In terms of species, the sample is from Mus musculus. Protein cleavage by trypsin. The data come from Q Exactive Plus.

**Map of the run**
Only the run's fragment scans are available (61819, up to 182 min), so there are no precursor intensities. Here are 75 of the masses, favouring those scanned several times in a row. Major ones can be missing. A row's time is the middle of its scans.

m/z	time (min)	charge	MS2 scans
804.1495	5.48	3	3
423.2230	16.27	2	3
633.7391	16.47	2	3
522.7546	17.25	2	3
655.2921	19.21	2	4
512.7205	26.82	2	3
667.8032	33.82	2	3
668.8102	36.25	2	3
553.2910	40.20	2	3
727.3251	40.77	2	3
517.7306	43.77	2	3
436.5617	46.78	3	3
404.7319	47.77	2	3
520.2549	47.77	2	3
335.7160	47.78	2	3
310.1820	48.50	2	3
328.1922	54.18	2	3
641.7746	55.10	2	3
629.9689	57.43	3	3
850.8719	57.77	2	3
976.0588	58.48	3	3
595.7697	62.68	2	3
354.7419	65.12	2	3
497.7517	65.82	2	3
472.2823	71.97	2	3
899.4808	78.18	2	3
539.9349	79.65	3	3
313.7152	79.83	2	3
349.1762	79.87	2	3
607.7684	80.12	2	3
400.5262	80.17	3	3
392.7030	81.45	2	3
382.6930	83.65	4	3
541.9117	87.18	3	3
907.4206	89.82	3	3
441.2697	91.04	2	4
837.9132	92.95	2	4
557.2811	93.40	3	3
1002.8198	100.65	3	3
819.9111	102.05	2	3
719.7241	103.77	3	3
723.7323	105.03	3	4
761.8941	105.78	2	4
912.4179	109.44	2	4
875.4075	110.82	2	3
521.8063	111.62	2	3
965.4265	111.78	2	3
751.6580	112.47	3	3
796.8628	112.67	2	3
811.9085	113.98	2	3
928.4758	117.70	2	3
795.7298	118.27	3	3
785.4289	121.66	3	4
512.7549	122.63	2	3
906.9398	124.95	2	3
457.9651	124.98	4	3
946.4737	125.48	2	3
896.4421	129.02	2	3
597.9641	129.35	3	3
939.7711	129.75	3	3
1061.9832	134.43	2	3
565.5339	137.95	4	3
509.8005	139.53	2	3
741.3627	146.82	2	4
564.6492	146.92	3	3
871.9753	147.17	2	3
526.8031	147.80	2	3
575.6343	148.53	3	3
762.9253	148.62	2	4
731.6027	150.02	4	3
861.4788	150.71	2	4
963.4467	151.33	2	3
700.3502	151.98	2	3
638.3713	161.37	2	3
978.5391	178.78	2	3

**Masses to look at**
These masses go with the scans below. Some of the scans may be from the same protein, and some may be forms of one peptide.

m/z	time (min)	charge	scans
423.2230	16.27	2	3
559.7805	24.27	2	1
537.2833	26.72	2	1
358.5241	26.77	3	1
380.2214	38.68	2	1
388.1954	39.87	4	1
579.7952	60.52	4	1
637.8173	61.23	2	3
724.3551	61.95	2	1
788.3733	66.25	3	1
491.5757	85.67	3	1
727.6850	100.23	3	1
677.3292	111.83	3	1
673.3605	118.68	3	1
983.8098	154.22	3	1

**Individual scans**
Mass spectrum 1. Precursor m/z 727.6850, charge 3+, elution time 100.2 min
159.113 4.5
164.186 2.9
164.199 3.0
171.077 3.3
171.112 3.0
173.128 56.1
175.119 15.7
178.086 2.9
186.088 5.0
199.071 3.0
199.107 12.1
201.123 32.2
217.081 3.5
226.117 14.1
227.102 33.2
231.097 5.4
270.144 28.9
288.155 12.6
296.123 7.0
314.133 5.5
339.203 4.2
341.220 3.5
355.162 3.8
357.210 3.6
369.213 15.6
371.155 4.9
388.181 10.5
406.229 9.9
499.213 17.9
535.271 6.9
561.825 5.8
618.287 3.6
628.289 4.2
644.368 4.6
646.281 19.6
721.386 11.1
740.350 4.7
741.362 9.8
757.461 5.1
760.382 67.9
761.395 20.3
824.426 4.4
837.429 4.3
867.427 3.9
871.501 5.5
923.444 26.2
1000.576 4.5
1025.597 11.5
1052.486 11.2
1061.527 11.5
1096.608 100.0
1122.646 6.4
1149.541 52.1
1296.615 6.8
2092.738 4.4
Annotation: y4+ = 406.23; y5+ = 535.27; y7+ = 760.38; y8+ = 923.44; y9+ = 1052.49; y10+ = 1149.54; y11+ = 1296.62; b2+ = 201.12; b3+ = 288.16; b3-H2O+ = 270.14; b4-H2O+ = 369.21; b9-H2O+ = 867.43; a2+ = 173.13; GQ internal = 186.09; SE-H2O internal = 199.07; PE-CO internal = 199.11; SE internal = 217.08; PQ internal = 226.12; PE internal = 227.10; PSE-H2O internal = 296.12; PSE internal = 314.13; PQE internal = 355.16; PSEG internal = 371.16; PSEGQ internal = 499.21; PSEGQF internal = 646.28
Candidate peptides:
* TVSVPSEGQFPEYPQEGTTK: confident
From: RAS protein activator like 2 (Rasal2, E9PW37)

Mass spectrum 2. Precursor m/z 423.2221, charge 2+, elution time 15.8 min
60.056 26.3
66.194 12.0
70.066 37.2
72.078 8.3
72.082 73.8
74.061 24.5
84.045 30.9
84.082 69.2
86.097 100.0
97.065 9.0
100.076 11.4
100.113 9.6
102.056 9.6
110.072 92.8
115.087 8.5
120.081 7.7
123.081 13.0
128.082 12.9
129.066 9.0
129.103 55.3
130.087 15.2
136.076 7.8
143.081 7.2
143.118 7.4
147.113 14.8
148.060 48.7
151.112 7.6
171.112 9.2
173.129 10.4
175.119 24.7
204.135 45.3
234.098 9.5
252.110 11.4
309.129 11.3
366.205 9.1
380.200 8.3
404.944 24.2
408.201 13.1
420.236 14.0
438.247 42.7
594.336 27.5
Annotation: y1+ = 147.11; y2+ = 204.14; y4+ = 438.25; y6+ = 594.34; y7++ = 366.21; b3+ = 252.11; b4+ = 309.13; b5+ = 408.20; y1-H2O+ = 129.10; y1-NH3+ = 130.09; y4-H2O+ = 420.24; b3-H2O+ = 234.10; immonium P = 70.07; immonium V = 72.08; immonium K-NH3 = 84.08; immonium H = 110.07
Candidate peptides:
* GGHGVPHGK: confident
From: Centrosomal protein of 170 kDa (Cep170, Q6A065)

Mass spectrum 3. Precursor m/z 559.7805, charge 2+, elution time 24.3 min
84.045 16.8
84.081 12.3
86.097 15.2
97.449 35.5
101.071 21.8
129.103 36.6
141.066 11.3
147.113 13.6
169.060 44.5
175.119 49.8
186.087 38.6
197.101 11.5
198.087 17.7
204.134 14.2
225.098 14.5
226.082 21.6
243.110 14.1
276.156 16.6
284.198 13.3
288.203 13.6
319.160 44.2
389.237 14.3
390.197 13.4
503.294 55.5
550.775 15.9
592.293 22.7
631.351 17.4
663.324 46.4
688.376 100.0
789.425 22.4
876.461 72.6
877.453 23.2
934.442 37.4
Annotation: y1+ = 175.12; y2+ = 288.20; y4+ = 503.29; y5+ = 631.35; y6+ = 688.38; y7+ = 789.43; y8+ = 876.46; b2+ = 243.11; b2-H2O+ = 225.10; b2-NH3+ = 226.08; a1+ = 101.07; precursor-H2O++ = 550.78; GQ internal = 186.09; immonium Q-NH3 = 84.05; immonium L/I = 86.10
Candidate peptides:
* QNSTGQSQIR: confident
From: RAS protein activator like 2 (Rasal2, E9PW37)

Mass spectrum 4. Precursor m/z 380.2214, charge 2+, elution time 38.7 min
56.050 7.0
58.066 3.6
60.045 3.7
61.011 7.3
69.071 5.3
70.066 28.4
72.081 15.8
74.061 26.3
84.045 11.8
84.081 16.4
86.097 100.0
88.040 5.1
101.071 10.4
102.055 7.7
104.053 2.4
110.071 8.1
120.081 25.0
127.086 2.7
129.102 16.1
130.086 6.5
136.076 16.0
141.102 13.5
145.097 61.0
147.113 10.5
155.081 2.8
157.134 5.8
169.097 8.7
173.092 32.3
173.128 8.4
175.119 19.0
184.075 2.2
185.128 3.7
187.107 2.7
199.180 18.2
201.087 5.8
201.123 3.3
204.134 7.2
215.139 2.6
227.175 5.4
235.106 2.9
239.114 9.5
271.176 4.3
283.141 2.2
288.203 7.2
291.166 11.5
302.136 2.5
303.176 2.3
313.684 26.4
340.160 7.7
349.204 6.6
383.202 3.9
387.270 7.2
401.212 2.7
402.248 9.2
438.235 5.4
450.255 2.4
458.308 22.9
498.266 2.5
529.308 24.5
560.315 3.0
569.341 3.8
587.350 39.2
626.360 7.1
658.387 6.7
Annotation: y1+ = 175.12; y2+ = 288.20; y3+ = 387.27; y4+ = 458.31; y5+ = 587.35; y6+ = 658.39; b2+ = 173.09; b3+ = 302.14; y2-NH3+ = 271.18; y5-H2O+ = 569.34; b2-H2O+ = 155.08; a1+ = 74.06; a2+ = 145.10; AE internal = 201.09; immonium V = 72.08; immonium E-H2O = 84.05; immonium L/I = 86.10; immonium E = 102.06
Candidate peptides:
* TAEAVIR: confident
From: Centrosomal protein of 170 kDa (Cep170, Q6A065)

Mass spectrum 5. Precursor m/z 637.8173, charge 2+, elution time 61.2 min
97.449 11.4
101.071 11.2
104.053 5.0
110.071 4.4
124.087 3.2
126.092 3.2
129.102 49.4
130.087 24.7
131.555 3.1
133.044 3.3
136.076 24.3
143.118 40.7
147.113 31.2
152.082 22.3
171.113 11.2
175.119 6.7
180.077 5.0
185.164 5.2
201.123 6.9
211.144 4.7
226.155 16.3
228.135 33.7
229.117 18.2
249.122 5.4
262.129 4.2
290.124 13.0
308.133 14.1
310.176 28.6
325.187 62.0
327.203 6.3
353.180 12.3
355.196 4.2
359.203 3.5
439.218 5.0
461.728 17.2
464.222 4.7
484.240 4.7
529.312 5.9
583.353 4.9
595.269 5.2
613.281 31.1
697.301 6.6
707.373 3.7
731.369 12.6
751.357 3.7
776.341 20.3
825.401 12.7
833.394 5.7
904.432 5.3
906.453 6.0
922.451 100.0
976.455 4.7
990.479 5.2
Annotation: y1+ = 147.11; y2+ = 310.18; y3+ = 439.22; y5+ = 697.30; y6+ = 825.40; y7+ = 922.45; y7++ = 461.73; b4+ = 353.18; b7+ = 707.37; y1-H2O+ = 129.10; y1-NH3+ = 130.09; y7-H2O+ = 904.43; a4+ = 325.19; PKE internal = 355.20; PKEE internal = 484.24; PKEEE internal = 613.28; PKEEEY internal = 776.34; immonium Q = 101.07; immonium Y = 136.08
Candidate peptides:
* [Gln->pyro-Glu]-QAGIPKEEEYK: confident
From: Trafficking protein particle complex subunit 1 (Trappc1, Q5NCF2)

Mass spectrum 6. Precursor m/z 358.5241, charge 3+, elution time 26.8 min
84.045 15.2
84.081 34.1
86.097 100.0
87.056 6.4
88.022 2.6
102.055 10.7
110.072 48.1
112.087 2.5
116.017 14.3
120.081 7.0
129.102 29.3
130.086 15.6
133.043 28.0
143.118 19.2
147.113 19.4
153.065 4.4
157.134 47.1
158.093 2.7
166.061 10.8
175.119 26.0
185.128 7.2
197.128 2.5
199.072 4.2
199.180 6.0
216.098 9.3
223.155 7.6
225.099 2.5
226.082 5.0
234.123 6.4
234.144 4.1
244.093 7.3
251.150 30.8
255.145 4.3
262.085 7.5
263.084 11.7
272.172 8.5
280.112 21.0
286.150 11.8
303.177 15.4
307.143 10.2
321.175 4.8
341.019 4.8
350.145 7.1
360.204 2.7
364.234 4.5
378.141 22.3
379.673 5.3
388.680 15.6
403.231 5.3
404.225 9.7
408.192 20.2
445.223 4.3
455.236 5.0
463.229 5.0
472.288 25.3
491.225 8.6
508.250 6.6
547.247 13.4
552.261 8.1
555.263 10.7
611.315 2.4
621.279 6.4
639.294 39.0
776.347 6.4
Annotation: y1+ = 147.11; y2+ = 234.14; y3+ = 321.18; y6+ = 552.26; y7+ = 639.29; y8+ = 776.35; y8++ = 388.68; y9++ = 445.22; b2+ = 185.13; y1-H2O+ = 129.10; y1-NH3+ = 130.09; y7-H2O+ = 621.28; y8-H2O++ = 379.67; a2+ = 157.13; LLH internal = 364.23; immonium K-NH3 = 84.08; immonium L/I = 86.10; immonium H = 110.07
Candidate peptides:
* ALLHSGSSSSK: confident
From: Centrosomal protein of 170 kDa (Cep170, Q6A065)

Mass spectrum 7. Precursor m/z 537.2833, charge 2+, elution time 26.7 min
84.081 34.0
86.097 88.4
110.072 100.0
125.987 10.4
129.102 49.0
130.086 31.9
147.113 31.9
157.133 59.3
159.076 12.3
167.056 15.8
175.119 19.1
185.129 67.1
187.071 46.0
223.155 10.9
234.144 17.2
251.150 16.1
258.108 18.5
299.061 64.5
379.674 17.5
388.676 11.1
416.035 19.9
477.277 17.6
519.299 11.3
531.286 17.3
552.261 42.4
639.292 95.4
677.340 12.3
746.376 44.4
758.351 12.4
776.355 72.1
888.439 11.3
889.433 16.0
The same neutral mass as scan 6, in a different charge state and at about the same time. The peaks in common include scan 6's b2+, y1+, y2+, y6+, y7+, y8+ and y8++.
Annotation: y1+ = 147.11; y2+ = 234.14; y6+ = 552.26; y7+ = 639.29; y8+ = 776.36; y8++ = 388.68; y9+ = 889.43; b2+ = 185.13; y1-H2O+ = 129.10; y1-NH3+ = 130.09; y8-H2O+ = 758.35; y8-H2O++ = 379.67; a2+ = 157.13; LH-CO internal = 223.16; LH internal = 251.15; immonium K-NH3 = 84.08; immonium L/I = 86.10; immonium H = 110.07
Candidate peptides:
* ALLHSGSSSSK: confident
From: Centrosomal protein of 170 kDa (Cep170, Q6A065)

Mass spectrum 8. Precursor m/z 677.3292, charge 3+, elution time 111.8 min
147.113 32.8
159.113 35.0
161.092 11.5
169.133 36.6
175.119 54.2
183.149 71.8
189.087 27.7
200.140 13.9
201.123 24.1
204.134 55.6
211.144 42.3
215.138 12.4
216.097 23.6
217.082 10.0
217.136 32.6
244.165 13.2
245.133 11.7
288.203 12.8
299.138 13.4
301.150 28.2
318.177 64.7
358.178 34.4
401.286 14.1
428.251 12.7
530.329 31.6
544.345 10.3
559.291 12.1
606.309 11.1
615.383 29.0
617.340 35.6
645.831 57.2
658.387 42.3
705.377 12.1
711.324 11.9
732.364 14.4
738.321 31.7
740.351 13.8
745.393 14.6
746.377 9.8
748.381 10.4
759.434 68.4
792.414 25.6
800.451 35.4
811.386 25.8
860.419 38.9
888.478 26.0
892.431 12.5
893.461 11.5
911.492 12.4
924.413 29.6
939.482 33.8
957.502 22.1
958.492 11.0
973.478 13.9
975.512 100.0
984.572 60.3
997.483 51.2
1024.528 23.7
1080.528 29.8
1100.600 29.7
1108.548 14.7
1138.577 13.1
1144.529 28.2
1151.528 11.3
Annotation: y1+ = 175.12; y2+ = 288.20; y3+ = 401.29; y4+ = 530.33; y5+ = 658.39; y6+ = 759.43; y7+ = 888.48; y8+ = 975.51; y9+ = 1138.58; y8-H2O+ = 957.50; y8-NH3+ = 958.49; b6-H2O+ = 711.32
Candidate peptides:
* EKNDIEYYSETQELLR: confident
From: Ubiquitin carboxyl-terminal hydrolase CYLD (Cyld, Q80TQ2)

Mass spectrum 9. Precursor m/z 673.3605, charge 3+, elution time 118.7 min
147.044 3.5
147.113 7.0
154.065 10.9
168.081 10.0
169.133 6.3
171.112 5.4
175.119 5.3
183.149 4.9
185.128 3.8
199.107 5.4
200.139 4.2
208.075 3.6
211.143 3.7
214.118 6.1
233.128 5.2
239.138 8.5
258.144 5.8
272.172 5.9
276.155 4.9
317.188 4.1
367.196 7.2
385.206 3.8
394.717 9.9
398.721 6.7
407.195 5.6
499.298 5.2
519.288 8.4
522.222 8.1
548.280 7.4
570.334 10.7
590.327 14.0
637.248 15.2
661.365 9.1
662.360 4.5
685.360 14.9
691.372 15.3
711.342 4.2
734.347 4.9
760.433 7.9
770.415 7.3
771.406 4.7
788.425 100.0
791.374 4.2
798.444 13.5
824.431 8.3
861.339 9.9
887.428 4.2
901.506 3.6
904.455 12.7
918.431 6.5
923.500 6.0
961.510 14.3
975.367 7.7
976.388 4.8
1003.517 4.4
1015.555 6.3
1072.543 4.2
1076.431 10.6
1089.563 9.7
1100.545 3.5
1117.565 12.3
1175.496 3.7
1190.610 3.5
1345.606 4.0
Annotation: y1+ = 175.12; y5+ = 519.29; y6+ = 590.33; y7+ = 691.37; y8+ = 788.43; y8++ = 394.72; y9+ = 901.51; y10+ = 1015.56; b6+ = 734.35; b7+ = 791.37; b8+ = 904.46; b9+ = 1003.52; b10+ = 1117.57; y8-H2O+ = 770.42; y8-NH3+ = 771.41; b8-NH3+ = 887.43; b10-NH3+ = 1100.55; a10+ = 1089.56; GL internal = 171.11; IP-CO internal = 183.15; PT internal = 199.11; IP internal = 211.14; VN internal = 214.12; ASV internal = 258.14
Candidate peptides:
* DKNNYVGLVNIPTASVTGR: confident
From: RAS protein activator like 2 (Rasal2, E9PW37)

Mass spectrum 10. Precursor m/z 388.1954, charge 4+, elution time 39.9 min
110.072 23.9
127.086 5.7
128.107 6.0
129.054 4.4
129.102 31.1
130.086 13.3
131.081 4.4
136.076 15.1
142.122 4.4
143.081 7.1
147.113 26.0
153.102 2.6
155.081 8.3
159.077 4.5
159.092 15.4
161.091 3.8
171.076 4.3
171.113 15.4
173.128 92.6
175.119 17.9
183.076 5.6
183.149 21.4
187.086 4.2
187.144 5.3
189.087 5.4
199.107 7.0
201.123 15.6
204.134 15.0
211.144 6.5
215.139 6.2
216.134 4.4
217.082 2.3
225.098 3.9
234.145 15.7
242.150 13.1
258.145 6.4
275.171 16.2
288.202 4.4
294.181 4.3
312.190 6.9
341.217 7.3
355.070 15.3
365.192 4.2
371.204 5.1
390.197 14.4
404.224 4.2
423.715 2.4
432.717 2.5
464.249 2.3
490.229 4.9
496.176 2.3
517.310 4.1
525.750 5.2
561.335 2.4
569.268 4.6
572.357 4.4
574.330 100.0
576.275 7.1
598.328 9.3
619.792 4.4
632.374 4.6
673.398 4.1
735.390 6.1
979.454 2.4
Annotation: y1+ = 147.11; y2+ = 234.15; y3+ = 371.20; y5+ = 598.33; y6+ = 735.39; y7++ = 432.72; y8+ = 979.45; y8++ = 490.23; y9++ = 525.75; y10++ = 569.27; y11++ = 619.79; b2+ = 199.11; b3+ = 312.19; y1-H2O+ = 129.10; y1-NH3+ = 130.09; y2-H2O+ = 216.13; y7-H2O++ = 423.72; b3-H2O+ = 294.18; a2+ = 171.11; HNI internal = 365.19; DEHN internal = 496.18; immonium H = 110.07
Candidate peptides:
* TPLTSADEHNIHSK: confident
From: Centrosomal protein of 170 kDa (Cep170, Q6A065)

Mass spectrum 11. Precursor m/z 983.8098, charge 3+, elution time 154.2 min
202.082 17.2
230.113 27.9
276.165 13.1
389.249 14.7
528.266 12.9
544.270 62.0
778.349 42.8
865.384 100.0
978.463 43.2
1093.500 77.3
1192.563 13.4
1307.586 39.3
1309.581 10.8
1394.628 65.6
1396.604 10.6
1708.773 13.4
Annotation: y2+ = 276.17; y3+ = 389.25; y6+ = 778.35; y7+ = 865.38; y8+ = 978.46; y9+ = 1093.50; y10+ = 1192.56; y11+ = 1307.59; y12+ = 1394.63; y15+ = 1708.77; b2+ = 230.11; b5+ = 544.27; SN internal = 202.08; PTSLE internal = 528.27
Candidate peptides:
* TQSNLPTSLEGLSNLSDVDLSC[Carbamidomethyl]NDLTR: probable
From: Protein flightless-1 homolog (Flii, Q9JJ28)

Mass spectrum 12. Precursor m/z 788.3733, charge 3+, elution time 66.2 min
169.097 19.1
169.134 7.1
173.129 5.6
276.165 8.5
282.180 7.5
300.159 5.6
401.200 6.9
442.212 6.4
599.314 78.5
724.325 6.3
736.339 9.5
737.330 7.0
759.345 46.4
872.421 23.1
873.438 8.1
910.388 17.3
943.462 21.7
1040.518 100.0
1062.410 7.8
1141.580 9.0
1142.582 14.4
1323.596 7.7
Annotation: y2+ = 276.17; y5+ = 599.31; y5++ = 300.16; y6+ = 759.35; y7+ = 872.42; y8+ = 943.46; y9+ = 1040.52; y10+ = 1141.58; b7+ = 736.34; b9+ = 910.39; b13+ = 1323.60; b15-H2O++ = 737.33; PA internal = 169.10; PAL internal = 282.18; PALC[Carbamidomethyl] internal = 442.21
Candidate peptides:
* SSPVNNHSSPSQTPALC[Carbamidomethyl]PPETR: probable
From: Centrosomal protein of 170 kDa (Cep170, Q6A065)

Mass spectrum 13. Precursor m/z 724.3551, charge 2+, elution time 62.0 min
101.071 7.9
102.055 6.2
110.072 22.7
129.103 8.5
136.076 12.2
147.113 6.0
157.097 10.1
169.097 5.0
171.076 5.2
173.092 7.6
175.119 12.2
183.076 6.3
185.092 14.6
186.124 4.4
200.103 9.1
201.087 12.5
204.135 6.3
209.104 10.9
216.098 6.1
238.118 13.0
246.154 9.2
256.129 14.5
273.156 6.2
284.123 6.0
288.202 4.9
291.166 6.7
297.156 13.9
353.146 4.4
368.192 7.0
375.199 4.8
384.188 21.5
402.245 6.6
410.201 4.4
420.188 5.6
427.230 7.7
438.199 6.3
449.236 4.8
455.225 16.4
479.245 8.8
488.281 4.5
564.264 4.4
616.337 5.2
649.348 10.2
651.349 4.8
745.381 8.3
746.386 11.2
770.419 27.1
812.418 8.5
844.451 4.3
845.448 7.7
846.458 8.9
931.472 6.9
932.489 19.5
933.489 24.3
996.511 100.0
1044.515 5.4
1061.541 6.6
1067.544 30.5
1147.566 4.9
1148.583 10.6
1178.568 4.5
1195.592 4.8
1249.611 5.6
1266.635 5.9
Annotation: y1+ = 175.12; y2+ = 246.15; y3+ = 375.20; y4+ = 488.28; y5+ = 616.34; y6+ = 745.38; y7+ = 844.45; y8+ = 931.47; b2+ = 201.09; b2-H2O+ = 183.08; b3-H2O+ = 284.12; a1+ = 102.06; a2+ = 173.09; immonium Q = 101.07
Candidate peptides:
* EATSQSVEQLEAR: probable
From: Homer protein homolog 3 (Homer3, Q99JP6)

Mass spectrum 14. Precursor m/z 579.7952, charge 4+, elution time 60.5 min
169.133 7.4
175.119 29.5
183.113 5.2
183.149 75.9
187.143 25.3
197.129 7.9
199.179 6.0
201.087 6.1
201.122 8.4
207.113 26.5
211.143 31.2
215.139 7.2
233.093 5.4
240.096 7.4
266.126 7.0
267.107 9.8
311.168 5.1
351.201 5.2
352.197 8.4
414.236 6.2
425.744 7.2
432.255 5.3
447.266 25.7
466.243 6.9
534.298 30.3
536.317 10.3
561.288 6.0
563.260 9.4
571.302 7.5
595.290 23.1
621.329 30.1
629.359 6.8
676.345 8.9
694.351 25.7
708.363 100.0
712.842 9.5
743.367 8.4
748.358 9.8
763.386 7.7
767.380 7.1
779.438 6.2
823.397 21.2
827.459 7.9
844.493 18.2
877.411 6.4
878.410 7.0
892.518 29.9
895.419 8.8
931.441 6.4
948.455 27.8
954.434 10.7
Annotation: y1+ = 175.12; y4+ = 447.27; y5+ = 534.30; y6+ = 621.33; y6++ = 311.17; y7+ = 708.36; y17++ = 895.42; b13++ = 712.84; b14++ = 748.36
Candidate peptides:
* KPLSTPGFHNSEEAISSSGSKR: probable
From: Centrosomal protein of 170 kDa (Cep170, Q6A065)

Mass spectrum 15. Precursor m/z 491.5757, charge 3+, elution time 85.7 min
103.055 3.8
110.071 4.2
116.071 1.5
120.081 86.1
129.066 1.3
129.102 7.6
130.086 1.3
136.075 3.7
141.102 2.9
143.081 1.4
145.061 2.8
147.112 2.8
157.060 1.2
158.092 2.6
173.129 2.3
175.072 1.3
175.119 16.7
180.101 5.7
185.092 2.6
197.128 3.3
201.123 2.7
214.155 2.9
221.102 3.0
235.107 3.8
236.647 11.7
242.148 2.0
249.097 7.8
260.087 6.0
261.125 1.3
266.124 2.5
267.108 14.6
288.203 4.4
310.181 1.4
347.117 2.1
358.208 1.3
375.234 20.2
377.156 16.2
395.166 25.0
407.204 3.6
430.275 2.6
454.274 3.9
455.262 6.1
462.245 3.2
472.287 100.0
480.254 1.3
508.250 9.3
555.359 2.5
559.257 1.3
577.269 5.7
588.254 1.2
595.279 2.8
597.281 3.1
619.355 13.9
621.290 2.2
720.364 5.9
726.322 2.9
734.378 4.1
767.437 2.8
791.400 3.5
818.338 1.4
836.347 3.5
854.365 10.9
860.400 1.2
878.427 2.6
Annotation: y1+ = 175.12; y2+ = 288.20; y3+ = 375.23; y4+ = 472.29; y4++ = 236.65; y5+ = 619.36; y5++ = 310.18; y6+ = 734.38; y7+ = 791.40; y8+ = 878.43; b2+ = 267.11; b3+ = 395.17; b4+ = 508.25; b5+ = 595.28; b8+ = 854.37; y1-NH3+ = 158.09; y3-NH3+ = 358.21; y4-H2O+ = 454.27; y4-NH3+ = 455.26; b2-H2O+ = 249.10; b3-H2O+ = 377.16; b5-H2O+ = 577.27; b8-H2O+ = 836.35; a4+ = 480.25; SG internal = 145.06; SS-H2O internal = 157.06; IS-CO internal = 173.13; SS internal = 175.07; PS internal = 185.09; IS internal = 201.12; QI-CO internal = 214.16; QI internal = 242.15; SGD internal = 260.09; HQ internal = 266.12; SSGD internal = 347.12; immonium H = 110.07; immonium F = 120.08
Candidate peptides:
* EHQISSGDFPSLR: confident
From: EH domain-containing protein 1 (Ehd1, Q9WVK4)

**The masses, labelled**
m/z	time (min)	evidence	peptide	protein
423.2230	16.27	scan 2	GGHGVPHGK	Cep170
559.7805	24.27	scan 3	QNSTGQSQIR	Rasal2
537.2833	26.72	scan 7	ALLHSGSSSSK	Cep170
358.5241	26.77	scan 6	ALLHSGSSSSK	Cep170
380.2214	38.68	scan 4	TAEAVIR	Cep170
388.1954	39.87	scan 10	TPLTSADEHNIHSK	Cep170
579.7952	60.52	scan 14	KPLSTPGFHNSEEAISSSGSKR	Cep170
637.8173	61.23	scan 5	[Gln->pyro-Glu]-QAGIPKEEEYK	Trappc1
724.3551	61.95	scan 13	EATSQSVEQLEAR	Homer3
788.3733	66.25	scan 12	SSPVNNHSSPSQTPALC[Carbamidomethyl]PPETR	Cep170
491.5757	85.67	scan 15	EHQISSGDFPSLR	Ehd1
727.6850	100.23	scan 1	TVSVPSEGQFPEYPQEGTTK	Rasal2
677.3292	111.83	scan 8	EKNDIEYYSETQELLR	Cyld
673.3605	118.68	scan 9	DKNNYVGLVNIPTASVTGR	Rasal2
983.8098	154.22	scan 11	TQSNLPTSLEGLSNLSDVDLSC[Carbamidomethyl]NDLTR	Flii

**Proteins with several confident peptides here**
- Scans 1, 3 and 9: 3 peptides of RAS protein activator like 2 (Rasal2, E9PW37). These scans cover residues 131-150, 389-407 and 1009-1018 of its 1286 residues.
- Scans 2, 4, 6, 7, 10, 12 and 14: 6 peptides of Centrosomal protein of 170 kDa (Cep170, Q6A065). These scans cover residues 429-437, 558-579, 711-721, 1044-1057, 1170-1176 and 1521-1542 of its 1588 residues.